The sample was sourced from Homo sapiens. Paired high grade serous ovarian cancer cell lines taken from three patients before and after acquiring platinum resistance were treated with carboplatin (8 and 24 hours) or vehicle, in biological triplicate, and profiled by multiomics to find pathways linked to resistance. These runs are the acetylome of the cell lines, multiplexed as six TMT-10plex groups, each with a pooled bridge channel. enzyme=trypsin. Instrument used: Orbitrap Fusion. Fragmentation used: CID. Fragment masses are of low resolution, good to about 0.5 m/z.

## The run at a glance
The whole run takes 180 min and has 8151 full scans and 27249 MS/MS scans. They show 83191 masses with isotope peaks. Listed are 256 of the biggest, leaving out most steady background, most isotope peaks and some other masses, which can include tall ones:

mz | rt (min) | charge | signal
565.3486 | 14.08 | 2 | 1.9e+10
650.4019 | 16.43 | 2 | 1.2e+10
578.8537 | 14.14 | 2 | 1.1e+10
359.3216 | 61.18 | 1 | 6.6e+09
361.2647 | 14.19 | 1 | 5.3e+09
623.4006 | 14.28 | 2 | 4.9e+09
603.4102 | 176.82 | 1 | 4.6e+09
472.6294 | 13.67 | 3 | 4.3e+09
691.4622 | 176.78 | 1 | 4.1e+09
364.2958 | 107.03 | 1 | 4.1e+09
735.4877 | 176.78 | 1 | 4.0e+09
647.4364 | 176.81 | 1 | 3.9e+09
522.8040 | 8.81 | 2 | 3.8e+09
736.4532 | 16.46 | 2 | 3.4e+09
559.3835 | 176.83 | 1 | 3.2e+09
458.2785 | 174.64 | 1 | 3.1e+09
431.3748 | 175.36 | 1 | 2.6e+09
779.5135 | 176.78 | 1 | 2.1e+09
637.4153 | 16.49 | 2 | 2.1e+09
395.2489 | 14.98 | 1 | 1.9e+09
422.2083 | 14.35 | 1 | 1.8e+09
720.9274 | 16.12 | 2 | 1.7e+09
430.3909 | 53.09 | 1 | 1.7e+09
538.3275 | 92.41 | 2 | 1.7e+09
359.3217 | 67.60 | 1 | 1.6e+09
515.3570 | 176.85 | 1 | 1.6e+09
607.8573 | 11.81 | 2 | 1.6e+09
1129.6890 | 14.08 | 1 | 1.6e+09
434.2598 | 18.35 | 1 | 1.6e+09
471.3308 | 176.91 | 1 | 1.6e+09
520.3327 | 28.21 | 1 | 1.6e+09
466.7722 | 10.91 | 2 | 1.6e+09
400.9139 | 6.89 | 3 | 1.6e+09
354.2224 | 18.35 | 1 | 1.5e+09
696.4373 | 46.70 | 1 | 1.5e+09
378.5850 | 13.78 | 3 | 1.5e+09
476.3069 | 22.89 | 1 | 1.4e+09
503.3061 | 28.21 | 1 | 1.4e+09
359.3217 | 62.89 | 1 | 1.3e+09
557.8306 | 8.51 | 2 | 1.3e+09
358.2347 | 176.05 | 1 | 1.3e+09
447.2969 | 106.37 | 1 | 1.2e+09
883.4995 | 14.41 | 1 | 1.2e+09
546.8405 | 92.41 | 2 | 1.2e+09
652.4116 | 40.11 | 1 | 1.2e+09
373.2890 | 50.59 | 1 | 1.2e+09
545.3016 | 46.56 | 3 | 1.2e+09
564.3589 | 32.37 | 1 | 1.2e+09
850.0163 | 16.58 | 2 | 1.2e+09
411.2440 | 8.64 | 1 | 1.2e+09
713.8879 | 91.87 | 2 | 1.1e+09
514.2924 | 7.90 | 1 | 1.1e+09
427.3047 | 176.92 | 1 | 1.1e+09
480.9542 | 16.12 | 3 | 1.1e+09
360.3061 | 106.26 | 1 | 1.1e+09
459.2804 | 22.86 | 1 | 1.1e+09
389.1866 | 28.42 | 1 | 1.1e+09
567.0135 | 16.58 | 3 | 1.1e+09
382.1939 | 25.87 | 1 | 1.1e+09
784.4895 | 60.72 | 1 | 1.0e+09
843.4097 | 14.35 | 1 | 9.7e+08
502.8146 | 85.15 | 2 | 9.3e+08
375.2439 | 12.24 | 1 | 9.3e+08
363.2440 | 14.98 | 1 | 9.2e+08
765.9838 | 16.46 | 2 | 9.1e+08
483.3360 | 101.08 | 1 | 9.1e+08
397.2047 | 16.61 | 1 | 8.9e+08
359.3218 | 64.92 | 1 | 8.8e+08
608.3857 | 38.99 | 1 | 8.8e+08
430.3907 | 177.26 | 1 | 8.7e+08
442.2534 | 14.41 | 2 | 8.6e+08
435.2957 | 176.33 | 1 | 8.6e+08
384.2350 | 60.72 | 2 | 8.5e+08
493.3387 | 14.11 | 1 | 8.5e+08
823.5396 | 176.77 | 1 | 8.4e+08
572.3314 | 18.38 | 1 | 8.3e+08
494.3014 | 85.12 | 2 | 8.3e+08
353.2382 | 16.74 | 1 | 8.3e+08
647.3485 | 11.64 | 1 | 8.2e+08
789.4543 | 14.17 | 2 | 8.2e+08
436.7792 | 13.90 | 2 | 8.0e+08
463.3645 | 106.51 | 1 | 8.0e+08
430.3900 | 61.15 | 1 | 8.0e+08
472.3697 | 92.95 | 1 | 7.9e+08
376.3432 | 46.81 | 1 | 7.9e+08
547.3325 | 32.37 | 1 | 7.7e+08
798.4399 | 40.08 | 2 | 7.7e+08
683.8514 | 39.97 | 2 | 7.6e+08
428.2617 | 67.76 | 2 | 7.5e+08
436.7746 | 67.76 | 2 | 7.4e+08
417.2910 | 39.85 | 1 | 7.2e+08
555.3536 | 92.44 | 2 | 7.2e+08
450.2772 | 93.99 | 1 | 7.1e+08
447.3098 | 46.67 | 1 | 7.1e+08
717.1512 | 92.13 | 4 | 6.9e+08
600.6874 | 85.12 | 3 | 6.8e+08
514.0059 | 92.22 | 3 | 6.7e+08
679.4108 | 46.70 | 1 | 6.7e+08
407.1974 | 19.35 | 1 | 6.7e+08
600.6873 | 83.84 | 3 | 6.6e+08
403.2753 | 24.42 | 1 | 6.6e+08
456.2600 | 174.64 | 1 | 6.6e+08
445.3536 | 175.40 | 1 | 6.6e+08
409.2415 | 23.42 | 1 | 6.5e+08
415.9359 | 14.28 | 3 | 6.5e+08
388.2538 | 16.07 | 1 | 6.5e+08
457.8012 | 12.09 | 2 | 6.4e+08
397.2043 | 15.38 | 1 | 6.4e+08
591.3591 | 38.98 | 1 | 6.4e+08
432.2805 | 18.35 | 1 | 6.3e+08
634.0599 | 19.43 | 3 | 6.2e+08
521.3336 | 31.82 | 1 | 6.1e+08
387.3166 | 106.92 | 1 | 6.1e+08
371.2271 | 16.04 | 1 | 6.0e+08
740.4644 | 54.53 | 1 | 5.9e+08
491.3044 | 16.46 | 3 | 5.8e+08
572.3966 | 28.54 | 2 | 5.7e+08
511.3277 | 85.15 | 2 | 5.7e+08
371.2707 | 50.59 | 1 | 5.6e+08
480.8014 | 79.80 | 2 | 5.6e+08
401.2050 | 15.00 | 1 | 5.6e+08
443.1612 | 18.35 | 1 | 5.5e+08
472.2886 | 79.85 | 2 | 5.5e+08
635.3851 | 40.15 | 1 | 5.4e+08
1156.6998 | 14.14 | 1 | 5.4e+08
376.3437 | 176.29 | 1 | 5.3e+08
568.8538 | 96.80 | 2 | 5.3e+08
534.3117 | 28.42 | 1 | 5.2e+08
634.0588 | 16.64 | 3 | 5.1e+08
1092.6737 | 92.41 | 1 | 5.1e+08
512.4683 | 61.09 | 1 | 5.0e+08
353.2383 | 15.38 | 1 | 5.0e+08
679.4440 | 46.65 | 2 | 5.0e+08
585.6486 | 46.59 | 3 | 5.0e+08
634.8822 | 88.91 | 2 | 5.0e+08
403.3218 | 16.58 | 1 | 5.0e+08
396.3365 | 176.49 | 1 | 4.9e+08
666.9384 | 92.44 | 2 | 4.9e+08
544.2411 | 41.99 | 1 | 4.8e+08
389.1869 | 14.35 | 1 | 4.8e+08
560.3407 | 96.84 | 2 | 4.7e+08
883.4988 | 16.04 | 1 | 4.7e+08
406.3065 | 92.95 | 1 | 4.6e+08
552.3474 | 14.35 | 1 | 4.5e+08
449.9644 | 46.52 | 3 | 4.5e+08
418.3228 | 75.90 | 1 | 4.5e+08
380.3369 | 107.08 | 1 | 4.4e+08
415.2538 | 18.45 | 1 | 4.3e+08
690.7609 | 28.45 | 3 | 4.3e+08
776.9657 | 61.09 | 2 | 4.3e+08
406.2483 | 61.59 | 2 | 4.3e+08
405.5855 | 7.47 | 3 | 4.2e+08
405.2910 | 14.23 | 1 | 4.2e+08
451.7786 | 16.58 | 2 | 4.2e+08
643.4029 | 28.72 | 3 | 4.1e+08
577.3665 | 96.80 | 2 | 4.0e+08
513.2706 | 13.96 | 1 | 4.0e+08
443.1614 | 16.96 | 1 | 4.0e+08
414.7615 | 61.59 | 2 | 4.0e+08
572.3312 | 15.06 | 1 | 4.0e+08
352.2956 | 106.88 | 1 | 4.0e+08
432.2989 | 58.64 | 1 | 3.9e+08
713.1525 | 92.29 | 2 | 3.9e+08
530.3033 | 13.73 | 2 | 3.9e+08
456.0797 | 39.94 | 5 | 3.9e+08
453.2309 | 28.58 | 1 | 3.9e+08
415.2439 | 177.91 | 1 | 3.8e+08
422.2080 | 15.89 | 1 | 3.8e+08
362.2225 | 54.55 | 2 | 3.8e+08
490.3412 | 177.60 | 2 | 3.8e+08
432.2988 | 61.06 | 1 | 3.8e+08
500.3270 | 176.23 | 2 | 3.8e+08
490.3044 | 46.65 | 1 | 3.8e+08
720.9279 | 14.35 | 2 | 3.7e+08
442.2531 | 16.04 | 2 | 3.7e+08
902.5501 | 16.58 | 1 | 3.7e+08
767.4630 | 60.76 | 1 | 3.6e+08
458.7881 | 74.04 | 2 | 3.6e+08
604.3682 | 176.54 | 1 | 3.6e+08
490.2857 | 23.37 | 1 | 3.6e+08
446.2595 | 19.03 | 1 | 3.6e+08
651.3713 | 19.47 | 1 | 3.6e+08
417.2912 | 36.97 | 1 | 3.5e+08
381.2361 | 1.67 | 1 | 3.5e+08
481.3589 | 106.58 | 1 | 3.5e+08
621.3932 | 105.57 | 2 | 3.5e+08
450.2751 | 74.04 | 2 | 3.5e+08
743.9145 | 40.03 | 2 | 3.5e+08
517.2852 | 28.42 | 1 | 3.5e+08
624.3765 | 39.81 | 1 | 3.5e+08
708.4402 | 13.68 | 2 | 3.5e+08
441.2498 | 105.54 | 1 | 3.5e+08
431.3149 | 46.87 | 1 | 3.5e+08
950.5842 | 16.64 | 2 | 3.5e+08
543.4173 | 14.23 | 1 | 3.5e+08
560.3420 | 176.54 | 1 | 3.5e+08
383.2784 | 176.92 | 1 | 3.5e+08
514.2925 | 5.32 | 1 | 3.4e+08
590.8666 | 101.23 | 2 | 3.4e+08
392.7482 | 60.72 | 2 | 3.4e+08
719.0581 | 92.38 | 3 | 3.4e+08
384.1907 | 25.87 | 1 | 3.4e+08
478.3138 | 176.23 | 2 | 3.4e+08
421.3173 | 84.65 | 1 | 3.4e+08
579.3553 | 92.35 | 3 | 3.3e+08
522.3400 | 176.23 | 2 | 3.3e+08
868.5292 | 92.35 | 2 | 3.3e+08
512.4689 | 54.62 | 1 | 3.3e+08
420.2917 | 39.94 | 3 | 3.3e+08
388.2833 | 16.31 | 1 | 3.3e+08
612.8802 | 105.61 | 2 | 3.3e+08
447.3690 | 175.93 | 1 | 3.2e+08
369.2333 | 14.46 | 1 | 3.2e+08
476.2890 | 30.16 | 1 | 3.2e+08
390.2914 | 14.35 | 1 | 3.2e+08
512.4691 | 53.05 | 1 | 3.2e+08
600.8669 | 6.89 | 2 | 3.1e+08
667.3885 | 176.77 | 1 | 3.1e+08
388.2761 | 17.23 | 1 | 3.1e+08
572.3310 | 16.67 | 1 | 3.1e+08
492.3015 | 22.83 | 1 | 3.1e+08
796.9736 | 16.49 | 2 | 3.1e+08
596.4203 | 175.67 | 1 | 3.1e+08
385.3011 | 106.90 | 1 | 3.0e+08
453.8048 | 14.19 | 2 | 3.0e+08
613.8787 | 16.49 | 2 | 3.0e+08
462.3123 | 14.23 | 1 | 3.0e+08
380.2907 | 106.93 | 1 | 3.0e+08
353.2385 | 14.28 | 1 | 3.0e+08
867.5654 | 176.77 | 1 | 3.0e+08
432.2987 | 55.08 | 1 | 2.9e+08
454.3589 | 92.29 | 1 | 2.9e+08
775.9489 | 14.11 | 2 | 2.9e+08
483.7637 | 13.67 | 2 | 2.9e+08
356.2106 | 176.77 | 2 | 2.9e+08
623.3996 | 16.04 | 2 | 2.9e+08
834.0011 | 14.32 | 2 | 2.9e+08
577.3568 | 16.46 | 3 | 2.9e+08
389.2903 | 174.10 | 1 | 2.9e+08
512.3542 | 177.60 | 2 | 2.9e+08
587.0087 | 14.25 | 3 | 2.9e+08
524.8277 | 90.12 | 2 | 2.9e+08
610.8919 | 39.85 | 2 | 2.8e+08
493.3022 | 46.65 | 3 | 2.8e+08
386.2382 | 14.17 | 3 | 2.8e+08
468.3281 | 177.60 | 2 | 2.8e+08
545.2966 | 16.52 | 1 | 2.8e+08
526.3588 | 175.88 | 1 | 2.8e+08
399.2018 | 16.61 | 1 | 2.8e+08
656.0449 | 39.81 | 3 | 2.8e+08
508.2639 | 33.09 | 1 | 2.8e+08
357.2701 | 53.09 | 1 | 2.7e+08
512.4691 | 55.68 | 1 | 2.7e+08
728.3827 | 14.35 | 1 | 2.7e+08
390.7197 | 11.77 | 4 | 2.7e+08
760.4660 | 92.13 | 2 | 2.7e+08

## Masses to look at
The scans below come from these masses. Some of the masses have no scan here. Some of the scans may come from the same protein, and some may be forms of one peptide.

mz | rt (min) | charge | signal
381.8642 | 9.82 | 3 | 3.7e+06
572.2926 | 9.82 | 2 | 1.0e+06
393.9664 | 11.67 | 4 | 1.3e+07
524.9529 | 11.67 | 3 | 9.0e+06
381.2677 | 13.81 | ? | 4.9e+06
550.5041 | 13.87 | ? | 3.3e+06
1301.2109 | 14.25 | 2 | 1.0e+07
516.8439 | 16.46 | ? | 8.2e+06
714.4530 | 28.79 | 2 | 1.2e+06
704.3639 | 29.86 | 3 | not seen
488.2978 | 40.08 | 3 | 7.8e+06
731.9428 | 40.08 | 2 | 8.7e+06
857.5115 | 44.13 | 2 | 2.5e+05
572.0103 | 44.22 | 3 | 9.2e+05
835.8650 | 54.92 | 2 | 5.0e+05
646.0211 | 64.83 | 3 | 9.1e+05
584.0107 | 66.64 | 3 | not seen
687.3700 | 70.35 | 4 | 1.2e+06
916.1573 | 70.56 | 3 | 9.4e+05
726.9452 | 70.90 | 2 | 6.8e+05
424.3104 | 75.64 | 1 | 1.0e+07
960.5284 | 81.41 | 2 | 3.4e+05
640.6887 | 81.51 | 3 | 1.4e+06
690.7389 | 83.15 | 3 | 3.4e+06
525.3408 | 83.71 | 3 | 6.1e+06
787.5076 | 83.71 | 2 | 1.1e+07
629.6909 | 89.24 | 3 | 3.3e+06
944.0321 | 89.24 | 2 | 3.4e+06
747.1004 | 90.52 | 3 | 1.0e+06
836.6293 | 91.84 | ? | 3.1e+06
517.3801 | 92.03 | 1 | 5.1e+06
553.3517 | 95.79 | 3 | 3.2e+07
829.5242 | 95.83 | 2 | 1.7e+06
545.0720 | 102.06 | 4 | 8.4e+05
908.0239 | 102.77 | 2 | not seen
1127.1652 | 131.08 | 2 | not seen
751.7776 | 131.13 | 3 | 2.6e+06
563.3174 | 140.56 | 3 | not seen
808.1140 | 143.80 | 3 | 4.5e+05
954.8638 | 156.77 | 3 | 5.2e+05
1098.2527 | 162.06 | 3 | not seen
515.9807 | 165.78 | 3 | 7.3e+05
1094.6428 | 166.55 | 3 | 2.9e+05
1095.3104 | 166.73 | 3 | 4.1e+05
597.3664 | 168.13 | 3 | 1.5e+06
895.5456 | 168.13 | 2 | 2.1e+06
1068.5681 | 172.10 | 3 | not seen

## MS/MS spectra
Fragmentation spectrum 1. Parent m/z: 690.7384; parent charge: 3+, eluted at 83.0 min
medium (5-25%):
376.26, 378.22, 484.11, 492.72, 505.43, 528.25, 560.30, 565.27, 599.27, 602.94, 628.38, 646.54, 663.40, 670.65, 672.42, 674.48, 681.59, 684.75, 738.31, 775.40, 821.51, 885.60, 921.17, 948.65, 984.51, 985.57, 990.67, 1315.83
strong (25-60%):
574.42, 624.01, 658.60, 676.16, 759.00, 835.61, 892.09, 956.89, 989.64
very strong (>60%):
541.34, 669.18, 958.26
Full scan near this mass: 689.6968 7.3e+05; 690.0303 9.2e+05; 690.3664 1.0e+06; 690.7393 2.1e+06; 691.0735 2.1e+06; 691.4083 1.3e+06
Peaks accounted for: y5 (628.38), y6 +F (775.40), y8 +TI (989.64), y12 (1315.83), y12(2+) (658.60), y15(2+) +VAR (821.51), y16(2+) +Q (885.60), b3 +[TMT6plex]-AQV (528.25), b4 +A (599.27), b5(2+) +R (378.22), b8(2+) +PGG (484.11), b9(2+) +D (541.34), b14(2+) (835.61), b15(2+) +I (892.09), b5-NH3 (738.31), b16(2+) or b8-H2O (948.65), prec-H2O(3+) (684.75), y8 isotope (990.67)
Candidate: [TMT6plex]-AQVARPGGDTIFGK[Acetyl]IIR
Posterior probability: 0.99

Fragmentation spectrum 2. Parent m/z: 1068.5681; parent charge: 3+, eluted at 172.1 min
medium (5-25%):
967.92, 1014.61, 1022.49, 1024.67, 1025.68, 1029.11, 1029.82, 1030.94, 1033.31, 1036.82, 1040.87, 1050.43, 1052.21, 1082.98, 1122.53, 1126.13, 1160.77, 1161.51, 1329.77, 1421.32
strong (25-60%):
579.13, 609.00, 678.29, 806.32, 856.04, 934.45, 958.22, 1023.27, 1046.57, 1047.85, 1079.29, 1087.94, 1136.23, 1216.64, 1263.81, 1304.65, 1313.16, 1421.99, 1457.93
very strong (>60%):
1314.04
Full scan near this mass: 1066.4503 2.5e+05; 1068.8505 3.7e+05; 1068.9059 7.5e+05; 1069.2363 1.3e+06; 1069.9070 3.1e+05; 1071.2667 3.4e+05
Peaks accounted for: y5 (579.13), y6 +V (678.29), y7 +Q (806.32), y8 +Q (934.45), y9 +L (1047.85), y10 +L (1160.77), b8 (1216.64), b8(2+) (609.00), b9 +L (1329.77), b10 +Q (1457.93), b13(2+) +TK[Acetyl]W (958.22), b14(2+) +E (1022.49), b15(2+) +L (1079.29), b18(2+) +LQQ (1263.81), b19(2+) +V (1313.16), b21(2+) +DT (1421.32), b12-H2O(2+) (856.04)
Candidate: [TMT6plex]-FLEQQNQVLQTK[Acetyl]WELLQQVDTSTR
Posterior probability: 0.90

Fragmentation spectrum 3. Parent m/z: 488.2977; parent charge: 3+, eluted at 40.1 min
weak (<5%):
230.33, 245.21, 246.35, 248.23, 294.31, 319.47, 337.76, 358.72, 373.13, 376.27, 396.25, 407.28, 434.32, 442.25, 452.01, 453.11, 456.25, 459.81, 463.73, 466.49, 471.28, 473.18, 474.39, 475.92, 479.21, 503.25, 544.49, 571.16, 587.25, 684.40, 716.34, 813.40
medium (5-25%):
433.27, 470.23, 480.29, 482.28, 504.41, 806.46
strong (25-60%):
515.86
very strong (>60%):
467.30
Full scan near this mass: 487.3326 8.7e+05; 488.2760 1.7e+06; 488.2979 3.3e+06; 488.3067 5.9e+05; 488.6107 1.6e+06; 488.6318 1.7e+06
Peaks accounted for: y2 +GK[TMT6plex] (433.27), y3 +A (504.41), b8(2+) (480.29), b9(2+) +A (515.86), b10(2+) +G (544.49), y2 isotope (434.32)
Candidate: [TMT6plex]-LFGAGGGK[Acetyl]AGK[TMT6plex]
Posterior probability: 0.90

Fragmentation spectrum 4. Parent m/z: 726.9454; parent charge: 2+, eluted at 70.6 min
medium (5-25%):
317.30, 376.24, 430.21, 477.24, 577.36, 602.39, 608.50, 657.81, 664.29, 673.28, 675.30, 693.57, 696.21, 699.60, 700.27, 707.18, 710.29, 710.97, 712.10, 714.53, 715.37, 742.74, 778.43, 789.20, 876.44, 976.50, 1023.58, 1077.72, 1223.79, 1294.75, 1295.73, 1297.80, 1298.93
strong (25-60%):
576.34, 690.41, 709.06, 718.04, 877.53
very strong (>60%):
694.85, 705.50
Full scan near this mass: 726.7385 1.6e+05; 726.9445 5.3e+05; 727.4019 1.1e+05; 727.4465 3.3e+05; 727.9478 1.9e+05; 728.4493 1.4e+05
Peaks accounted for: y1 +K[TMT6plex] (376.24), y2 +T (477.24), y3 +V (576.34), y4 +V (675.30), y6 +SN (876.44), y7 +F (1023.58), b1 +[TMT6plex]-S (317.30), b2 +L (430.21), b4 +FS (664.29), b5 +N (778.43), b6 +V (877.53), b7 +V (976.50), prec-H2O(2+) (718.04)
Candidate: [TMT6plex]-SLFSNVVTK[TMT6plex]
Posterior probability: 0.99

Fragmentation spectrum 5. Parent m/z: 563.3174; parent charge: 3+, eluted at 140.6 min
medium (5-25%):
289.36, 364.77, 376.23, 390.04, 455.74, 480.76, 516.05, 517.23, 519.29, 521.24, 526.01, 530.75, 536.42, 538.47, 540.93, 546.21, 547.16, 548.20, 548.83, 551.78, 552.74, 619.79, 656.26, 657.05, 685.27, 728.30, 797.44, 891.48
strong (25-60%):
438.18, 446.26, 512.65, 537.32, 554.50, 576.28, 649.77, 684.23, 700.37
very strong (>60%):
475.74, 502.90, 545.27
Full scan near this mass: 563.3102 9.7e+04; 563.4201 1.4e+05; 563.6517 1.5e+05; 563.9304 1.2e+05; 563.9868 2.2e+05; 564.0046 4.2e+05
Peaks accounted for: y3 +TNR (390.04), y4 +F (537.32), y5 +F (684.23), y6 +L (797.44), y7(2+) +Y (480.76), b6 (728.30), b6(2+) (364.77), b7 +Y (891.48), b7(2+) (446.26), b8(2+) +L (502.90), b9(2+) +F (576.28), b10(2+) +F (649.77), b11(2+) +T (700.37), y4 isotope (538.47), y5 isotope (685.27)
Candidate: [TMT6plex]-AVGSIAYLFFTNR
Posterior probability: 0.99

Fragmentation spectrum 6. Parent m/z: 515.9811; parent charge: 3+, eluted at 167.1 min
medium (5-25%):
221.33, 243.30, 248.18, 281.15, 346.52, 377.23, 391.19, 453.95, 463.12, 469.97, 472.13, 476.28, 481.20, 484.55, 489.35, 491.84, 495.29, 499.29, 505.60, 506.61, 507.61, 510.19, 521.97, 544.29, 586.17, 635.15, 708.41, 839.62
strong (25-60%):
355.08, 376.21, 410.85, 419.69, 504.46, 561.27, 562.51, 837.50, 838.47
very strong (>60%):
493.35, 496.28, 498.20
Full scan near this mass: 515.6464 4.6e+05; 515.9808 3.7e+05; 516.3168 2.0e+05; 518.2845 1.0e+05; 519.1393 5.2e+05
Peaks accounted for: nothing assigned
Candidate: no peptide assigned

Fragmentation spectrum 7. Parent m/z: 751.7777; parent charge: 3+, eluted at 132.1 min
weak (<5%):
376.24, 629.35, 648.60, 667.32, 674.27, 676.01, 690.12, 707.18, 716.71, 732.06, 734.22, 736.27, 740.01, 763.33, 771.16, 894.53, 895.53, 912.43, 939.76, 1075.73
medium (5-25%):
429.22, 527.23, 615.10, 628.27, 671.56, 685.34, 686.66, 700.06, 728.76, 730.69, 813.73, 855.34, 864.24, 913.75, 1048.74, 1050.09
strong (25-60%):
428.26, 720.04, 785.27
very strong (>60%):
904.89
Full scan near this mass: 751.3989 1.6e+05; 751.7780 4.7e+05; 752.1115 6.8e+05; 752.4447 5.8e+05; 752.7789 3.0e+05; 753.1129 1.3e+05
Peaks accounted for: y5 (527.23), y6 +T (628.27), y7 +G (685.34), y9 +GI (855.34), y10 +G (912.43), b6 (895.53), b8(2+) +YK[Acetyl] (615.10), b9(2+) +I (671.56), b10(2+) +G (700.06), b11(2+) +G (728.76), b12(2+) +I (785.27), b13(2+) +G (813.73), b14(2+) +T (864.24), b15(2+) +V (913.75), y7-H2O (667.32), y4 or y9(2+) (428.26), b15-NH3(2+) or b15-H2O(2+) (904.89), y6 isotope (629.35)
Candidate: [TMT6plex]-LPLQDVYK[Acetyl]IGGIGTVPVGR
Posterior probability: 0.99

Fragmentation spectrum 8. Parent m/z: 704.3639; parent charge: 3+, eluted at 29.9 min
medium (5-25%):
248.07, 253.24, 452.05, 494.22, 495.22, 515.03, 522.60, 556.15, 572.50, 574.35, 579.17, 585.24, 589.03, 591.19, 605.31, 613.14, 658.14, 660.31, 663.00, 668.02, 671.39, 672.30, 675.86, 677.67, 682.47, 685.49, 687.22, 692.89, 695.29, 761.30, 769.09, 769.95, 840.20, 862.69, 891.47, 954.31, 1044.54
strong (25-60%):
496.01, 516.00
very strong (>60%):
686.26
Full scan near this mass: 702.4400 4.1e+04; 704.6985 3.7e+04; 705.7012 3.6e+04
Peaks accounted for: y5 (574.35), y7 +HE (840.20), y8 +N (954.31), y11(2+) +IK[Acetyl]I (675.86), y12(3+) +E (494.22), b4 (761.30), b6 +IK[Acetyl] (1044.54), b7(2+) +I (579.17), b12(2+) (862.69), y5-H2O (556.15), y6-NH3 (686.26), y6-NH3 isotope (687.22)
Candidate: [TMT6plex]-IEC[Carbamidomethyl]EIK[Acetyl]INHEGEVNR
Posterior probability: 0.90

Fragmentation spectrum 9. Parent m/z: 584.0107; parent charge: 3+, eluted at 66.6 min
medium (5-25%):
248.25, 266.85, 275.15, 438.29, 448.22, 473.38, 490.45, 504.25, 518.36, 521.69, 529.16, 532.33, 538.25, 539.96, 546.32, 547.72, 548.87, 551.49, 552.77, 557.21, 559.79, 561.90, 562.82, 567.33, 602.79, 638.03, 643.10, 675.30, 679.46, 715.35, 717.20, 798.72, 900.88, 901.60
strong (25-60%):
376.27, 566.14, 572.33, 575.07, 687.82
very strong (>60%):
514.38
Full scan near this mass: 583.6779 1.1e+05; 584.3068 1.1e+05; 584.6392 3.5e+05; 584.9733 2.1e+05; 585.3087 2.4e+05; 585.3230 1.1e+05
Peaks accounted for: y1 +K[TMT6plex] (376.27), y2 +K[Acetyl] (546.32), y3 +E (675.30), y6(2+) +C[Carbamidomethyl]SL (518.36), y7(2+) +I (575.07), b5 (715.35), b8(2+) +C[Carbamidomethyl]SL (538.25), b9(2+) +E (602.79), b10(2+) +K[Acetyl] (687.82), b8-H2O(2+) or y2-NH3 (529.16)
Candidate: [TMT6plex]-AISTIC[Carbamidomethyl]SLEK[Acetyl]K[TMT6plex]
Posterior probability: 0.98

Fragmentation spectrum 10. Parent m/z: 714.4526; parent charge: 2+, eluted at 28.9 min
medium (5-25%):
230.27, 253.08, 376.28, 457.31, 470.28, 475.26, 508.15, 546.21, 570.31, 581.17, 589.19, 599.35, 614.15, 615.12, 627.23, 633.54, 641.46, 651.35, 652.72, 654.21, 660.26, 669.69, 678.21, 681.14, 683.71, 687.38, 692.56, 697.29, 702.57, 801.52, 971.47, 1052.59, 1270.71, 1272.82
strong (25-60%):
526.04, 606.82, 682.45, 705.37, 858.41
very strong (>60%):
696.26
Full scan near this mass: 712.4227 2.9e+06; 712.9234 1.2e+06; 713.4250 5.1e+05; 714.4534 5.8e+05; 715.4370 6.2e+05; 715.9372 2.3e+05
Peaks accounted for: y1 +K[TMT6plex] (376.28), y2 +V (475.26), y3 +A (546.21), y4 +S (633.54), y6 +PA (801.52), y7 +G (858.41), y8 +L (971.47), b3 +[TMT6plex]-GK[Acetyl]L (570.31), b4 +G (627.23), b9 (1052.59), y5-NH3 (687.38), a4 (599.35), b2 or y2-H2O (457.31), prec-H2O(2+) (705.37)
Candidate: [TMT6plex]-GK[Acetyl]LGPASAVK[TMT6plex]
Posterior probability: 0.99

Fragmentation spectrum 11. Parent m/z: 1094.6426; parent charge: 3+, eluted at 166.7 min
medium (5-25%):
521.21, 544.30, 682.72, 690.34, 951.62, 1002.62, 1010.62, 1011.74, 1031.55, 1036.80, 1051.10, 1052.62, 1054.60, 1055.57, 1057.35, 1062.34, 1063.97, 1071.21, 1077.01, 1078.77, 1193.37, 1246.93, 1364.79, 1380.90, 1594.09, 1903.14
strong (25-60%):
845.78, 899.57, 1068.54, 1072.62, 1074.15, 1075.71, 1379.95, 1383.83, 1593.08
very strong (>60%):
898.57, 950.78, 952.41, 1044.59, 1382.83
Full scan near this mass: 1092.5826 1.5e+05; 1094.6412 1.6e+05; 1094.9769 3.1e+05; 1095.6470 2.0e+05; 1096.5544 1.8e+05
Peaks accounted for: y3 +PAK[TMT6plex] (544.30), y6 +PSK[Acetyl] (898.57), y7 +L (1011.74), y11 (1379.95), y16(2+) (950.78), y18(2+) +TV (1051.10), b11 (1382.83), b16 (1903.14), b16(2+) (952.41), b11-H2O (1364.79), y14(2+) or b14(2+) (845.78), y13 or b13 (1593.08), y11 isotope (1380.90), b11 isotope (1383.83)
Candidate: [TMT6plex]-NLLEISGPETVPLPNVPSIALPSK[Acetyl]PAK[TMT6plex]
Posterior probability: 0.90

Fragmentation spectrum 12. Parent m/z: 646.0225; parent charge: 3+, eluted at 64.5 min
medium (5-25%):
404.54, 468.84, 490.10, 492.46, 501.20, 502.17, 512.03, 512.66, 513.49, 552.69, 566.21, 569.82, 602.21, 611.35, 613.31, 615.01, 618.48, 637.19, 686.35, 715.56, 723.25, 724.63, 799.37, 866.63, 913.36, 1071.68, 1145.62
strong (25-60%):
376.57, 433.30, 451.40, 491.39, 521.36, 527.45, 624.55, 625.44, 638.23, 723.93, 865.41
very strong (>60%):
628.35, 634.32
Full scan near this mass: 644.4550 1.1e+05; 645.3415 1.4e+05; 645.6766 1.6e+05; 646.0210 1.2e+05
Peaks accounted for: y2 +DK[TMT6plex] (491.39), y3 +M[Oxidation] (638.23), y5 +GK[Acetyl] (865.41), y5(2+) (433.30), y6(2+) +A (468.84), y7(2+) +S (512.66), b4 (686.35), b5 +L (799.37), b6 +N (913.36), b7(2+) +S (501.20), b8 +A (1071.68), b11(2+) +GK[Acetyl]M[Oxidation] (723.25), b8-H2O(2+) (527.45), y2 isotope (492.46)
Candidate: [TMT6plex]-DIDILNSAGK[Acetyl]M[Oxidation]DK[TMT6plex]
Posterior probability: 0.99

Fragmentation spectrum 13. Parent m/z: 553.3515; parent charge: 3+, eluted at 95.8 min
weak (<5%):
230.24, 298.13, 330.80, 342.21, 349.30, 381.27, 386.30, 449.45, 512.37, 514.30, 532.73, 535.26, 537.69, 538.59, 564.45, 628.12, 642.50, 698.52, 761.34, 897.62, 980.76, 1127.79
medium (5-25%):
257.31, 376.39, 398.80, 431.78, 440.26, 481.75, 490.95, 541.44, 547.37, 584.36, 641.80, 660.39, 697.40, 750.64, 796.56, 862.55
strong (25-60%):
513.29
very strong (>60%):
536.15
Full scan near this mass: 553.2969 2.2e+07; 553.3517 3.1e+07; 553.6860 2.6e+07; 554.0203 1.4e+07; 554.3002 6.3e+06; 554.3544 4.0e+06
Peaks accounted for: y1 +K[TMT6plex] (376.39), y2 +H (513.29), y2(2+) (257.31), y3 +F (660.39), y3(2+) (330.80), y4 +T (761.34), y4(2+) (381.27), y5 +T (862.55), y5(2+) (431.78), y6(2+) +V (481.75), y7(2+) +L (537.69), b4 (584.36), b5 +L (697.40), b5(2+) (349.30), b6 +V (796.56), b6(2+) (398.80), b7 +T (897.62), b7(2+) (449.45), b10(2+) +TFH (641.80), b7-H2O(2+) (440.26), b8-H2O(2+) (490.95), a2 (386.30), prec-H2O(3+) (547.37), y2 isotope (514.30), b5 isotope (698.52)
Candidate: [TMT6plex]-ALAVLVTTFHK[TMT6plex]
Posterior probability: 0.99

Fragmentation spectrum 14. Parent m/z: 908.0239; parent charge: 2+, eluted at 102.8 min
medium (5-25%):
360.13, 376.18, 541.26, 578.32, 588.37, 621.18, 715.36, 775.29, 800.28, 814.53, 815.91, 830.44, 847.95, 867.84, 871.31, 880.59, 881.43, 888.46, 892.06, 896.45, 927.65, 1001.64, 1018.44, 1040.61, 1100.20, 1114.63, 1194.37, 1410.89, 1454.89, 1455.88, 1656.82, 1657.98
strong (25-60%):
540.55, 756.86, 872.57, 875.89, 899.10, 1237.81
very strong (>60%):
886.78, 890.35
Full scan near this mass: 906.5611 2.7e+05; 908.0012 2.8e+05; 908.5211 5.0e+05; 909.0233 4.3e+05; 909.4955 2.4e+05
Peaks accounted for: y3 +NAR (360.13), y5 +ID (588.37), y7 +LL (814.53), y8 +I (927.65), y9 +I (1040.61), y13 (1454.89), b5 (775.29), b6 +I (888.46), b7 +I (1001.64), b8 +L (1114.63), b11 +LID (1455.88), prec-H2O(2+) (899.10)
Candidate: [TMT6plex]-MTNAQIILLIDNAR
Posterior probability: 0.99

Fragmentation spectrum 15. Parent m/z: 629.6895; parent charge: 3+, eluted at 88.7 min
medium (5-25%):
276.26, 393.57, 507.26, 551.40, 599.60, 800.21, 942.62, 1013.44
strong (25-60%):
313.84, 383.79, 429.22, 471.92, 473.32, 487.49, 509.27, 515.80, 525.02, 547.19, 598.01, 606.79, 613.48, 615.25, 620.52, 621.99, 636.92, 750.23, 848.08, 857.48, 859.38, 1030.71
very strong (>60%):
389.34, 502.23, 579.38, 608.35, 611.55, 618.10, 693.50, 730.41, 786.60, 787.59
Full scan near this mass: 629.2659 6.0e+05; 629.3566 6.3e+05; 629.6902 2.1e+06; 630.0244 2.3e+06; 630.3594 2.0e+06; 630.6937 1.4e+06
Peaks accounted for: y3 +TLR (389.34), y4 +I (502.23), y5 +I (615.25), y6 +D (730.41), y7 +E (859.38), y8(2+) +N (487.49), y9 +G (1030.71), y10(2+) +A (551.40), b3(2+) +[TMT6plex]-ILK[Acetyl] (313.84), b4 +C[Carbamidomethyl] (786.60), b4(2+) (393.57), b5 +A (857.48), b5(2+) (429.22), b8(2+) +GNE (579.38), b9(2+) +D (636.92), b10(2+) +I (693.50), b11(2+) +I (750.23), b12(2+) +T (800.21), y9-NH3(2+) or y9-H2O(2+) (507.26), y9(2+) or y13(3+) (515.80)
Candidate: [TMT6plex]-ILK[Acetyl]C[Carbamidomethyl]AGNEDIITLR
Posterior probability: 0.99

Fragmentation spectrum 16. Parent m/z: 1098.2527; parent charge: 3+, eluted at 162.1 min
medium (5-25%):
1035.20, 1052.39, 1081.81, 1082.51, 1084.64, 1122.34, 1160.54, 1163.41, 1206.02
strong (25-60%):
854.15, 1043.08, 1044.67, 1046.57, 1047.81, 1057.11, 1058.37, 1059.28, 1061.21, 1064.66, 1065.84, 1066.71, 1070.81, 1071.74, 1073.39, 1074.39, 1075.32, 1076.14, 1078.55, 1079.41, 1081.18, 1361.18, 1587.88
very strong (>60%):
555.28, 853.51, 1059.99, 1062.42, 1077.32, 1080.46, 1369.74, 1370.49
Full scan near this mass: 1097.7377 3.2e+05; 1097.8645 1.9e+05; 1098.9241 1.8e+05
Peaks accounted for: y4 (555.28), y14(2+) (853.51), b9 (1046.57), b14 (1587.88), b19(2+) (1084.64), b24(2+) (1369.74), b24-NH3(2+) or b24-H2O(2+) (1361.18)
Candidate: [TMT6plex]-DGNASGTTLLEALDC[Carbamidomethyl]ILPPTRPTDK[Acetyl]PLR
Posterior probability: 0.60

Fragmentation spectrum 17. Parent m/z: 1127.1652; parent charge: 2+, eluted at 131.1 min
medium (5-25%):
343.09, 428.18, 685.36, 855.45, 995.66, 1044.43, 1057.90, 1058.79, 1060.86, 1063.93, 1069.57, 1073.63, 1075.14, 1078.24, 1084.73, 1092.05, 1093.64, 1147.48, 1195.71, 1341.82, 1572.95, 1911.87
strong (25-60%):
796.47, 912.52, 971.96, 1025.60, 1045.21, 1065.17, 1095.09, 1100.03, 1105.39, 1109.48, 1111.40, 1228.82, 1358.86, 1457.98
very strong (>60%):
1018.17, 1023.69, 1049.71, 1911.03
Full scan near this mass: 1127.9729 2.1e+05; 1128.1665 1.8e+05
The same neutral mass as scan 7, at another charge. Shared peaks include that scan's y7, y9 and y10.
Peaks accounted for: y4 (428.18), y7 +GTV (685.36), y9 +GI (855.45), y10 +G (912.52), y11 +I (1025.60), y12 +K[Acetyl] (1195.71), y13 +Y (1358.86), y14 +V (1457.98), y15 +D (1572.95), y18 +PLQ (1911.03), b1 +[TMT6plex]-L (343.09), b5 (796.47), b7 +VY (1058.79), b8 +K[Acetyl] (1228.82), b9 +I (1341.82), y18 isotope (1911.87)
Candidate: [TMT6plex]-LPLQDVYK[Acetyl]IGGIGTVPVGR
Posterior probability: 0.99

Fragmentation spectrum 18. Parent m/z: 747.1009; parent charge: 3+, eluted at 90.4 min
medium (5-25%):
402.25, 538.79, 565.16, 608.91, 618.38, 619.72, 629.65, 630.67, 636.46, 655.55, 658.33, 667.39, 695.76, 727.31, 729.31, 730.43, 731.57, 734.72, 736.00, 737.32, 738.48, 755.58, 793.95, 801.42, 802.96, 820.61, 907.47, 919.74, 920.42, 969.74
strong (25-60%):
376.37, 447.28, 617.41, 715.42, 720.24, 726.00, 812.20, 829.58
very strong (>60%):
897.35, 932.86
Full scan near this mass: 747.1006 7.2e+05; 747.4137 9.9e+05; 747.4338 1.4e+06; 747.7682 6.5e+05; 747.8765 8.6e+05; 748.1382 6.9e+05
Peaks accounted for: y1 +K[TMT6plex] (376.37), y2 +A (447.28), y3 +K[Acetyl] (617.41), y5 +AL (801.42), y9(2+) (629.65), y13(2+) (829.58), b9(2+) (619.72), b10(2+) +A (655.55), b11(2+) +E (720.24), b12(2+) +A (755.58), b13(2+) +L (812.20), b14(2+) +K[Acetyl] (897.35), b15(2+) +A (932.86), b13-H2O(2+) (802.96), y3 isotope (618.38)
Candidate: [TMT6plex]-THLPGFVEQAEALK[Acetyl]AK[TMT6plex]
Posterior probability: 0.99

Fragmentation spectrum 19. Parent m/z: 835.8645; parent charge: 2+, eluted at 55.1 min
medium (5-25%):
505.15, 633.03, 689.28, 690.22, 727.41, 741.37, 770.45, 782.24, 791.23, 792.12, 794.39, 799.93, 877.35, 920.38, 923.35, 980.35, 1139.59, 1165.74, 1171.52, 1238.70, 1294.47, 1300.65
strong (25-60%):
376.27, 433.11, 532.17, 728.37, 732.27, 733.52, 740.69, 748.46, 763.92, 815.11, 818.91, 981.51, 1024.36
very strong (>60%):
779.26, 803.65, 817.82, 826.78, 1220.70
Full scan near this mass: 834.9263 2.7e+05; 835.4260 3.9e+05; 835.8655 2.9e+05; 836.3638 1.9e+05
Peaks accounted for: y3 +EER (433.11), y4 +V (532.17), y6 +DT (748.46), y7 +E (877.35), y8 +F (1024.36), y9 +M[Oxidation] (1171.52), y10 +E (1300.65), y12(2+) +SK[Acetyl] (779.26), b6 (794.39), b7 +E (923.35), b9 +DT (1139.59), b10 +V (1238.70), y12-H2O(2+) (770.45), prec-H2O(2+) (826.78)
Candidate: [Acetyl]-ASK[Acetyl]EM[Oxidation]FEDTVEER
Posterior probability: 0.99

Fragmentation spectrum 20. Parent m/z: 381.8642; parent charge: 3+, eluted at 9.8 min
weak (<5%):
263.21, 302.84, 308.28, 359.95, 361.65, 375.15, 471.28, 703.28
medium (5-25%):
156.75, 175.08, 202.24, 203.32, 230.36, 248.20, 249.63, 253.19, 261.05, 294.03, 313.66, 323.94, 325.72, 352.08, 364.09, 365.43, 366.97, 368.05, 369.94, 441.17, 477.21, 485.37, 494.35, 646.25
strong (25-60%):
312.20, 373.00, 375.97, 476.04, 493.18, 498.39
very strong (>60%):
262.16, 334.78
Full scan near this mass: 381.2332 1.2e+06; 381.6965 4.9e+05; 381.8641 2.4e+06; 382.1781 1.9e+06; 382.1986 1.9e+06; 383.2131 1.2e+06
Peaks accounted for: y1 +R (175.08), y2 +H (312.20), y2(2+) (156.75), y3 +E (441.17), y4 +G (498.39), y4(2+) (249.63), y5(2+) +K[Acetyl] (334.78), y6(3+) +D (262.16), b2 +[TMT6plex]-MD (476.04), b3 +K[Acetyl] (646.25), b4 +G (703.28), b4(2+) (352.08), b6(2+) +EH (485.37), y5-H2O(2+) (325.72), b3(2+) or b6(3+) (323.94), prec-H2O(3+) (375.97), b2 isotope (477.21)
Candidate: [TMT6plex]-MDK[Acetyl]GEHR
Posterior probability: 0.99

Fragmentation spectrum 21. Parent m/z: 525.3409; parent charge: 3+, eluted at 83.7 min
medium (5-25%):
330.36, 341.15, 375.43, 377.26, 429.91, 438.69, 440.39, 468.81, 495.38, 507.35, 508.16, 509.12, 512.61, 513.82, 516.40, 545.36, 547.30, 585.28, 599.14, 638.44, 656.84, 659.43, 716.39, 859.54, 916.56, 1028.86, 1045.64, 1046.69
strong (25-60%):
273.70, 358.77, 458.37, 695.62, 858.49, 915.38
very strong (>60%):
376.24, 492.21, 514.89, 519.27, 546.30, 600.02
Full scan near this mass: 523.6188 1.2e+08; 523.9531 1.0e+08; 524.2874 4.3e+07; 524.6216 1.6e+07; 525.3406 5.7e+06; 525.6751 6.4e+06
Peaks accounted for: y1 +K[TMT6plex] (376.24), y2 +K[Acetyl] (546.30), y2(2+) (273.70), y3 +I (659.43), y3(2+) (330.36), y4 +G (716.39), y4(2+) (358.77), y5(2+) +Y (440.39), y6(2+) +G (468.81), b4 (638.44), b5 +G (695.62), b6 +Y (858.49), b6(2+) (429.91), b7 +G (915.38), b7(2+) (458.37), b8(2+) +I (514.89), b9(2+) +K[Acetyl] (600.02), prec-H2O(3+) (519.27), y1 isotope (377.26), y2 isotope (547.30), b6 isotope (859.54), b7 isotope (916.56)
Candidate: [TMT6plex]-LVPVGYGIK[Acetyl]K[TMT6plex]
Posterior probability: 0.99

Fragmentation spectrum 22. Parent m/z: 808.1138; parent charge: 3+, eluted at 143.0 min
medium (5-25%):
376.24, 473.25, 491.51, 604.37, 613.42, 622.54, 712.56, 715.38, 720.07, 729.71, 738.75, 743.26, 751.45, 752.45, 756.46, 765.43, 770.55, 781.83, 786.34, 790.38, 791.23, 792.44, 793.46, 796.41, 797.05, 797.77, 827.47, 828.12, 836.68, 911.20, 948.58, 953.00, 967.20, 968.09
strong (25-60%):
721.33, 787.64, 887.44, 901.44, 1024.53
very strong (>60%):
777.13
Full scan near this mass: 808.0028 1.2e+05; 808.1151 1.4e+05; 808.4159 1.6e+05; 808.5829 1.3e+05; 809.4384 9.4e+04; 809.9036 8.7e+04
Peaks accounted for: nothing assigned
Candidate: unknown

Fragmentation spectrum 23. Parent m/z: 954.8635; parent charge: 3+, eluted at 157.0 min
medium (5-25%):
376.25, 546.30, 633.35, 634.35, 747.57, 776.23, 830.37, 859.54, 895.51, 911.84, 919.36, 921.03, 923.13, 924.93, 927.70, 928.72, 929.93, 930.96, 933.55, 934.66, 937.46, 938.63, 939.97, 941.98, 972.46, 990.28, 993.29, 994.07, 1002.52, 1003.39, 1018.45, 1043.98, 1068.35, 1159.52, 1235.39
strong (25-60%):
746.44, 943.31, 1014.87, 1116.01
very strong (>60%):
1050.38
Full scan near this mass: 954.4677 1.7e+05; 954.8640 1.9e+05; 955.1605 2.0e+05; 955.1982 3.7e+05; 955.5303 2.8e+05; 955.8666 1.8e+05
Peaks accounted for: y1 +K[TMT6plex] (376.25), y2 +K[Acetyl] (546.30), y3 +S (633.35), y4 +L (746.44), y5 +I (859.54), y14(2+) (924.93), b6 (830.37), b15(2+) (895.51), b17(2+) +LT (1002.52), b19(2+) +IL (1116.01), b18-H2O(2+) (1050.38), y19(2+) or b20(2+) (1159.52), y3 isotope (634.35), y4 isotope (747.57)
Candidate: [TMT6plex]-EVSDGIIAPGYEEEALTILSK[Acetyl]K[TMT6plex]
Posterior probability: 0.90

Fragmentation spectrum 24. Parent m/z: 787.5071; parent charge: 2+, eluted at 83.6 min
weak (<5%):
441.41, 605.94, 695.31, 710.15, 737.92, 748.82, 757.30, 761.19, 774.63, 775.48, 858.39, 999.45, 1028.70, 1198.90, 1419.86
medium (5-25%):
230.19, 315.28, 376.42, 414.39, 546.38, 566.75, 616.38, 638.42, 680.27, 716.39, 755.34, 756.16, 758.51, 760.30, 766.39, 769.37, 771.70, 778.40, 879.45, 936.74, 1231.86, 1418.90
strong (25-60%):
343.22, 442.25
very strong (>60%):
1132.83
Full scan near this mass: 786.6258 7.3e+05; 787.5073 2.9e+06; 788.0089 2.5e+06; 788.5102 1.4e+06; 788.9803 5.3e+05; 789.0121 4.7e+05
The same neutral mass as scan 21, at another charge and at about the same time. Recurring here: that scan's b4, b5, b6, y1, y2 and y4.
Peaks accounted for: y1 +K[TMT6plex] (376.42), y2 +K[Acetyl] (546.38), y4 +GI (716.39), y5 +Y (879.45), y6 +G (936.74), y8 +PV (1132.83), y8(2+) (566.75), y9 +V (1231.86), y9(2+) (616.38), b1 +[TMT6plex]-L (343.22), b2 +V (442.25), b4 +PV (638.42), b5 +G (695.31), b6 +Y (858.39), b8 +GI (1028.70), b9 +K[Acetyl] (1198.90), a1 (315.28), a2 (414.39), prec-H2O(2+) (778.40)
Candidate: [TMT6plex]-LVPVGYGIK[Acetyl]K[TMT6plex]
Posterior probability: 0.99

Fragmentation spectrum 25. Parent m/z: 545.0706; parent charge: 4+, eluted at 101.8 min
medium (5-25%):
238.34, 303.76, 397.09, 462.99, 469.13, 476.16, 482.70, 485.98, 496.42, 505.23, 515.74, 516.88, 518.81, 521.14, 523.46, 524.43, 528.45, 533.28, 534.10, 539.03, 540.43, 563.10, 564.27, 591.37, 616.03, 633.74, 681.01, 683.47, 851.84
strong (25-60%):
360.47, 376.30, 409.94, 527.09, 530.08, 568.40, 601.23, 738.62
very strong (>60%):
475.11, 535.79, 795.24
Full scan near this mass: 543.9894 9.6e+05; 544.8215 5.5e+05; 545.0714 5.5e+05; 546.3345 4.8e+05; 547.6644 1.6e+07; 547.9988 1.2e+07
Peaks accounted for: y1 +K[TMT6plex] (376.30), y12(3+) (535.79), b11(2+) (681.01), b12(2+) +D (738.62), b13(2+) +L (795.24), y4-H2O (683.47), y2(2+) or b3(2+) (238.34), y2 or b3 (475.11), y13(2+) or b14(2+) (851.84), prec-H2O(4+) (540.43)
Candidate: [TMT6plex]-GSTPYGGVK[Acetyl]LEDLIVK[TMT6plex] selected as M+1
Posterior probability: 0.99

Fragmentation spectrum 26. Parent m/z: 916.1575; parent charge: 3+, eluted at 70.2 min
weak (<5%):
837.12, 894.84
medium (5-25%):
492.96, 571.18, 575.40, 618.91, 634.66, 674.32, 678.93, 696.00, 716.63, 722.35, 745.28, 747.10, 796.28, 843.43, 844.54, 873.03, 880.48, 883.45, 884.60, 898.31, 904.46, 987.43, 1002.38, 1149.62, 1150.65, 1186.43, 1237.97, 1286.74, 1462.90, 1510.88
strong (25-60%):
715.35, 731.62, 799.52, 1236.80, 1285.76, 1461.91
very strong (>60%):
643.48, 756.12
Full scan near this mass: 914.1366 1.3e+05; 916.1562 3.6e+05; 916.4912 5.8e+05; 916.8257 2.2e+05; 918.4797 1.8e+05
Peaks accounted for: y4 (715.35), y5 +Q (843.43), y7 +GS (987.43), y11 (1285.76), y11(2+) (643.48), y12(2+) +A (678.93), y14 +PG (1510.88), y14(2+) (756.12), y15(2+) +S (799.52), y16(2+) +F (873.03), b3 +[TMT6plex]-FTP (575.40), b4 +V (674.32), b5 +A (745.28), b7 +SK[Acetyl] (1002.38), b8 +F (1149.62), b9 +S (1236.80), b9(2+) (618.91), b11(2+) +PG (696.00), b12 +A (1461.91), b12(2+) (731.62), b15(2+) +PGG (837.12), b16(2+) +S (880.48), b22(2+) (1186.43), y14-H2O(2+) (747.10), b12-H2O(2+) (722.35), b8 isotope (1150.65), b9 isotope (1237.97), y11 isotope (1286.74), b12 isotope (1462.90)
Candidate: [TMT6plex]-FTPVASK[Acetyl]FSPGAPGGSGSQPNQK[TMT6plex]
Posterior probability: 0.99

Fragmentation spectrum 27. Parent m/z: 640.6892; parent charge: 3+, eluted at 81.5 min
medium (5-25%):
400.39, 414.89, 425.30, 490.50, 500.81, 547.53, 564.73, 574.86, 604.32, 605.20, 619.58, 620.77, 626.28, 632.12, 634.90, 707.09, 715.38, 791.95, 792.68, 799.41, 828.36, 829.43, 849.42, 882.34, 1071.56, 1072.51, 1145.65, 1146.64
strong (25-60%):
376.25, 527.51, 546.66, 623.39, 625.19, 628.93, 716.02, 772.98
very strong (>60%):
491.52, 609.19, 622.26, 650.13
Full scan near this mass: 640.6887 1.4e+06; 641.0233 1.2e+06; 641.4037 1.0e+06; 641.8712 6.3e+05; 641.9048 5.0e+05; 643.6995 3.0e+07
Compared with scan 12, this peptide measures about 16.00 Da lighter. Recurring here: that scan's b5, b7(2+) and b8. Moved by the same mass, divided by the ion's charge: that scan's b11(2+) to 715.38, y3 to 622.26, y5 to 849.42, y5(2+) to 425.30.
Peaks accounted for: y1 +K[TMT6plex] (376.25), y3 +MD (622.26), y5 +GK[Acetyl] (849.42), y5(2+) (425.30), b5 (799.41), b5(2+) (400.39), b7(2+) +NS (500.81), b8 +A (1071.56), b9(2+) +G (564.73), b10(2+) +K[Acetyl] (650.13), b11(2+) +M (715.38), b12(2+) +D (772.98), y3-H2O (604.32), y3-NH3 (605.20), b8-H2O(2+) (527.51), prec-H2O(3+) (634.90)
Candidate: [TMT6plex]-DIDILNSAGK[Acetyl]MDK[TMT6plex]
Posterior probability: 0.99

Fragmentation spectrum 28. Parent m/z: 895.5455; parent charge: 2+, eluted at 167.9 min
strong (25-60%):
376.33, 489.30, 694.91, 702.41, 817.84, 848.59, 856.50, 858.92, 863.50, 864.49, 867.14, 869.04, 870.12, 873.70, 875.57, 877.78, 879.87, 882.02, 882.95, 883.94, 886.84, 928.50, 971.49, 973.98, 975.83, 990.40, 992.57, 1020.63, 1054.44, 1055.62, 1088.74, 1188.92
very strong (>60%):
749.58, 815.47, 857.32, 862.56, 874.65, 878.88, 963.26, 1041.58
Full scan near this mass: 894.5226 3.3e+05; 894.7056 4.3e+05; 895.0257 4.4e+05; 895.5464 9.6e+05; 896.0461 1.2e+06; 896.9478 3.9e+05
Peaks accounted for: y1 +K[TMT6plex] (376.33), y2 +L (489.30), y4 +FI (749.58), y5 +L (862.56), y6 +L (975.83), y7 +L (1088.74), b4 (702.41), b5 +L (815.47), b6 +L (928.50), b7 +L (1041.58), prec-H2O(2+) (886.84), y5 isotope (863.50)
Candidate: [TMT6plex]-DNNELLLFILK[TMT6plex]
Posterior probability: 0.99

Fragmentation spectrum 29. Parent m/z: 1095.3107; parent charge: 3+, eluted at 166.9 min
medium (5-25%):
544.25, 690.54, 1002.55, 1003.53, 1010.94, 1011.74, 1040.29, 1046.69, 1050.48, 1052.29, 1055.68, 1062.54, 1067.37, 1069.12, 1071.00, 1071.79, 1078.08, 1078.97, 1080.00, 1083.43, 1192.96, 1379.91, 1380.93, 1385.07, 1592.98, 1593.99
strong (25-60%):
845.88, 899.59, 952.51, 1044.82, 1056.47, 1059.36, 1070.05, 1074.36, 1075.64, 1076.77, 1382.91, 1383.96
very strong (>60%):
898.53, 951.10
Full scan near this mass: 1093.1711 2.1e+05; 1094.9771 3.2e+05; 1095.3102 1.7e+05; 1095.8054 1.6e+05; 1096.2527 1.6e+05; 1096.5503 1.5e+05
Peaks accounted for: y6 (898.53), y11 (1379.91), y11(2+) (690.54), y13 +N[Deamidated]V (1593.99), y16(2+) +PLP (951.10), y21(2+) (1192.96), b11 (1382.91), b13 +PL (1592.98), b16(2+) +PN[Deamidated]V (952.51), b18(2+) +PS (1044.82), b14(2+) or y14(2+) (845.88), y11 isotope (1380.93)
Candidate: [TMT6plex]-NLLEISGPETVPLPN[Deamidated]VPSIALPSK[Acetyl]PAK[TMT6plex] selected as M+1
Posterior probability: 0.65
Close rivals: [TMT6plex]-NLLEISGPETVPLPNVPSIALPSK[Acetyl]PAK[TMT6plex] selected as M+2 (prob. 0.25)
A deamidated peptide is hard to tell from a heavier isotope of the unmodified one.

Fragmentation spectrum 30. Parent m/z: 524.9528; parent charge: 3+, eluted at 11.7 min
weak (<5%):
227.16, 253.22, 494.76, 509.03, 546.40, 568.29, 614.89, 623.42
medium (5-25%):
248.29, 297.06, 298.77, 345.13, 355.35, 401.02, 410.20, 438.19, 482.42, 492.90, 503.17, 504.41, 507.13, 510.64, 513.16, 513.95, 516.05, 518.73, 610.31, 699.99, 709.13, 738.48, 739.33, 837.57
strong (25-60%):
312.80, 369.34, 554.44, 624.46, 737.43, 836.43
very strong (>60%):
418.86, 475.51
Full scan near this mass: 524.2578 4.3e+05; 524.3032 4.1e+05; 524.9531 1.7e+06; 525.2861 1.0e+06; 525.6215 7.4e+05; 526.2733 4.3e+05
Peaks accounted for: y2 +K[Acetyl]R (345.13), y4 +QH (610.31), y5 +E (739.33), y6 +P (836.43), y6(2+) (418.86), y7(2+) +L (475.51), y9(2+) +GE (568.29), b2 +[TMT6plex]-AH (438.19), b3(2+) +G (248.29), b4 +E (624.46), b4(2+) (312.80), b5 +L (737.43), b5(2+) (369.34), b8(2+) +PEQ (546.40), b9(2+) +H (614.89), b10(2+) +K[Acetyl] (699.99), b7(2+) or y3 (482.42), b5 isotope (738.48), y6 isotope (837.57)
Candidate: [TMT6plex]-AHGELPEQHK[Acetyl]R
Posterior probability: 0.99

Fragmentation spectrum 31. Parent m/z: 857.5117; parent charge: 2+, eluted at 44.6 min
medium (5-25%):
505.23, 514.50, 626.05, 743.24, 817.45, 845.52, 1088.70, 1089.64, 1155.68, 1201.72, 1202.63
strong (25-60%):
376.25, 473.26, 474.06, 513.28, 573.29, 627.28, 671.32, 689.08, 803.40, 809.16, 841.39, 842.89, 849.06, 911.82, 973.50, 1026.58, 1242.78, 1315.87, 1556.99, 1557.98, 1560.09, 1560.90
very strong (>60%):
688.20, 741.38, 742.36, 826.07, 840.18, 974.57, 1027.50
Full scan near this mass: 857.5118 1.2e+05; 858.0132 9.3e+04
Peaks accounted for: y1 +K[TMT6plex] (376.25), y2 +P (473.26), y4 +QS (688.20), y5 +D (803.40), y6 +K[Acetyl] (973.50), y7 +D (1088.70), y8 +I (1201.72), b3 +[TMT6plex]-AVL (513.28), b5 +ID (741.38), b7 +K[Acetyl]D (1026.58), y4-NH3 (671.32), y8 isotope (1202.63)
Candidate: [TMT6plex]-AVLIDK[Acetyl]DQSPK[TMT6plex]
Posterior probability: 0.99

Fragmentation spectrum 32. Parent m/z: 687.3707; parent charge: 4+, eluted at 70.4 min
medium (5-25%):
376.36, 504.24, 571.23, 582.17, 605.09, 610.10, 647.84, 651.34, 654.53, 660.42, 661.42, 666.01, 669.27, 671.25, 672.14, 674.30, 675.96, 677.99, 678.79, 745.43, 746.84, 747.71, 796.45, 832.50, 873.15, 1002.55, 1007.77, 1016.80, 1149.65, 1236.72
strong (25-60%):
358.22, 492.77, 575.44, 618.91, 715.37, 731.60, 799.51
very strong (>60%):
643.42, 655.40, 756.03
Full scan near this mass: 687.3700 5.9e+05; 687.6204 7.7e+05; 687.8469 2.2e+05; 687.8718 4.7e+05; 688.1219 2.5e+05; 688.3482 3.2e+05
Same neutral mass as scan 26, in a different charge state and at about the same time. Shared peaks include scan 26's b9(2+), b12(2+), y4, y11(2+), y12(2+), y14(2+), y15(2+) and y16(2+).
Peaks accounted for: y1 +K[TMT6plex] (376.36), y2 +Q (504.24), y4 +PN (715.37), y11(2+) (643.42), y12(2+) +A (678.79), y14(2+) +PG (756.03), y15(2+) +S (799.51), y16(2+) +F (873.15), b4 (674.30), b5 +A (745.43), b6 +S (832.50), b7 +K[Acetyl] (1002.55), b8 +F (1149.65), b9 +S (1236.72), b9(2+) (618.91), b12(2+) +PGA (731.60), b19(2+) (1016.80), y14-H2O(2+) (746.84), y1-H2O or y4(2+) (358.22), b3 or b8(2+) (575.44)
Candidate: [TMT6plex]-FTPVASK[Acetyl]FSPGAPGGSGSQPNQK[TMT6plex]
Posterior probability: 0.99

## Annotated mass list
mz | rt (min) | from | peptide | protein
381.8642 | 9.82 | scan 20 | [TMT6plex]-MDK[Acetyl]GEHR | EWSR1
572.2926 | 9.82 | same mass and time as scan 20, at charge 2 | [TMT6plex]-MDK[Acetyl]GEHR | EWSR1
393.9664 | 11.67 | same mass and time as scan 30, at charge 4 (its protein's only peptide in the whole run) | [TMT6plex]-AHGELPEQHK[Acetyl]R | DOCK6 (rests on one peptide)
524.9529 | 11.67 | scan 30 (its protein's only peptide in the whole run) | [TMT6plex]-AHGELPEQHK[Acetyl]R | DOCK6 (rests on one peptide)
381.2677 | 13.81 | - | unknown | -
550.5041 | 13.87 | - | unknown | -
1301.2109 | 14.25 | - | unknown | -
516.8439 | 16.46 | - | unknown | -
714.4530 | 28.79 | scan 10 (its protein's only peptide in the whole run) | [TMT6plex]-GK[Acetyl]LGPASAVK[TMT6plex] | KDM2B (rests on one peptide)
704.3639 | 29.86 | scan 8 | [TMT6plex]-IEC[Carbamidomethyl]EIK[Acetyl]INHEGEVNR | RBBP7
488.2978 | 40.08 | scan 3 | [TMT6plex]-LFGAGGGK[Acetyl]AGK[TMT6plex] | CHMP4B
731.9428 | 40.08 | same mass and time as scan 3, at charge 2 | [TMT6plex]-LFGAGGGK[Acetyl]AGK[TMT6plex] | CHMP4B
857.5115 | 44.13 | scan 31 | [TMT6plex]-AVLIDK[Acetyl]DQSPK[TMT6plex] | HIBCH
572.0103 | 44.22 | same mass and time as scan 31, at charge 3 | [TMT6plex]-AVLIDK[Acetyl]DQSPK[TMT6plex] | HIBCH
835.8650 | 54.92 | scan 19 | [Acetyl]-ASK[Acetyl]EM[Oxidation]FEDTVEER | RBBP7
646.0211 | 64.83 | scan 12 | [TMT6plex]-DIDILNSAGK[Acetyl]M[Oxidation]DK[TMT6plex] | SMARCA5
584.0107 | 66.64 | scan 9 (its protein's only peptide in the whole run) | [TMT6plex]-AISTIC[Carbamidomethyl]SLEK[Acetyl]K[TMT6plex] | ANAPC7 (rests on one peptide)
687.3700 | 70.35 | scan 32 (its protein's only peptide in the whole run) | [TMT6plex]-FTPVASK[Acetyl]FSPGAPGGSGSQPNQK[TMT6plex] | ZYX (rests on one peptide)
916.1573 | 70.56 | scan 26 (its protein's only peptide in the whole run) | [TMT6plex]-FTPVASK[Acetyl]FSPGAPGGSGSQPNQK[TMT6plex] | ZYX (rests on one peptide)
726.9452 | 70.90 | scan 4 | [TMT6plex]-SLFSNVVTK[TMT6plex] | ATIC
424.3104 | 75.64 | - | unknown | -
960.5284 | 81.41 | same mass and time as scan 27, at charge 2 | [TMT6plex]-DIDILNSAGK[Acetyl]MDK[TMT6plex] | SMARCA5
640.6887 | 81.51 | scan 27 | [TMT6plex]-DIDILNSAGK[Acetyl]MDK[TMT6plex] | SMARCA5
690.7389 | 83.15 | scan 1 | [TMT6plex]-AQVARPGGDTIFGK[Acetyl]IIR | HINT1
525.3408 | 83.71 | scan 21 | [TMT6plex]-LVPVGYGIK[Acetyl]K[TMT6plex] | EEF1B2
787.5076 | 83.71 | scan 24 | [TMT6plex]-LVPVGYGIK[Acetyl]K[TMT6plex] | EEF1B2
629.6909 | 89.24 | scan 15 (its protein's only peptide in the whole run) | [TMT6plex]-ILK[Acetyl]C[Carbamidomethyl]AGNEDIITLR | PCNA (rests on one peptide)
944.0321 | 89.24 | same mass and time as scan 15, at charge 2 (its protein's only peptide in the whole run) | [TMT6plex]-ILK[Acetyl]C[Carbamidomethyl]AGNEDIITLR | PCNA (rests on one peptide)
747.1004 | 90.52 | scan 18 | [TMT6plex]-THLPGFVEQAEALK[Acetyl]AK[TMT6plex] | PRDX5
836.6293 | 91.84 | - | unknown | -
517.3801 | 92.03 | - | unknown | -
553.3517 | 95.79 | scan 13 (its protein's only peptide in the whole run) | [TMT6plex]-ALAVLVTTFHK[TMT6plex] | S100A2 (rests on one peptide)
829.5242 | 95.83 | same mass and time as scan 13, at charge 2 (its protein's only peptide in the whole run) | [TMT6plex]-ALAVLVTTFHK[TMT6plex] | S100A2 (rests on one peptide)
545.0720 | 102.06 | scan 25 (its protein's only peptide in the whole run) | [TMT6plex]-GSTPYGGVK[Acetyl]LEDLIVK[TMT6plex] selected as M+1 | ACAT1 (rests on one peptide)
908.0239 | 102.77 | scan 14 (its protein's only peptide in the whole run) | [TMT6plex]-MTNAQIILLIDNAR | KRT23 (or a close relative), a contaminant (rests on one peptide)
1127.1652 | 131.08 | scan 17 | [TMT6plex]-LPLQDVYK[Acetyl]IGGIGTVPVGR | EEF1A1 (or a close relative)
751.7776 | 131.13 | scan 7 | [TMT6plex]-LPLQDVYK[Acetyl]IGGIGTVPVGR | EEF1A1 (or a close relative)
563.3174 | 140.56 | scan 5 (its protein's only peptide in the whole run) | [TMT6plex]-AVGSIAYLFFTNR | LDLR (rests on one peptide)
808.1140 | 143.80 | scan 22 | unknown | -
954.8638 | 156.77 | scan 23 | [TMT6plex]-EVSDGIIAPGYEEEALTILSK[Acetyl]K[TMT6plex] | ATIC
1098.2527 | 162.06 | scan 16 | [TMT6plex]-DGNASGTTLLEALDC[Carbamidomethyl]ILPPTRPTDK[Acetyl]PLR (uncertain) | EEF1A1 (or a close relative), if the peptide is right
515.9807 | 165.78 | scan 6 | unknown | -
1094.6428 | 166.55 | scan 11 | [TMT6plex]-NLLEISGPETVPLPNVPSIALPSK[Acetyl]PAK[TMT6plex] | CHMP4B
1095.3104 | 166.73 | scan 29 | [TMT6plex]-NLLEISGPETVPLPN[Deamidated]VPSIALPSK[Acetyl]PAK[TMT6plex] selected as M+1 (uncertain) | CHMP4B
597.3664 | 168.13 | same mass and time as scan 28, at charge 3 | [TMT6plex]-DNNELLLFILK[TMT6plex] | MCM2
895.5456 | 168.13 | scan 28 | [TMT6plex]-DNNELLLFILK[TMT6plex] | MCM2
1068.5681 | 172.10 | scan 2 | [TMT6plex]-FLEQQNQVLQTK[Acetyl]WELLQQVDTSTR | KRT1 (or a close relative), a contaminant

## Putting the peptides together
- Scans 3, 11 and 29: 2 peptides of Charged multivesicular body protein 4b (CHMP4B, Q9H444). These scans cover residues 7-17 and 179-205 of its 224 residues.
- Scans 4 and 23: 2 peptides of Bifunctional purine biosynthesis protein ATIC (ATIC, P31939). These scans cover residues 336-357 and 398-406 of its 592 residues.
- Scans 8 and 19: 2 peptides of Histone-binding protein RBBP7 (RBBP7, Q16576). These scans cover residues 2-14 and 114-128 of its 425 residues.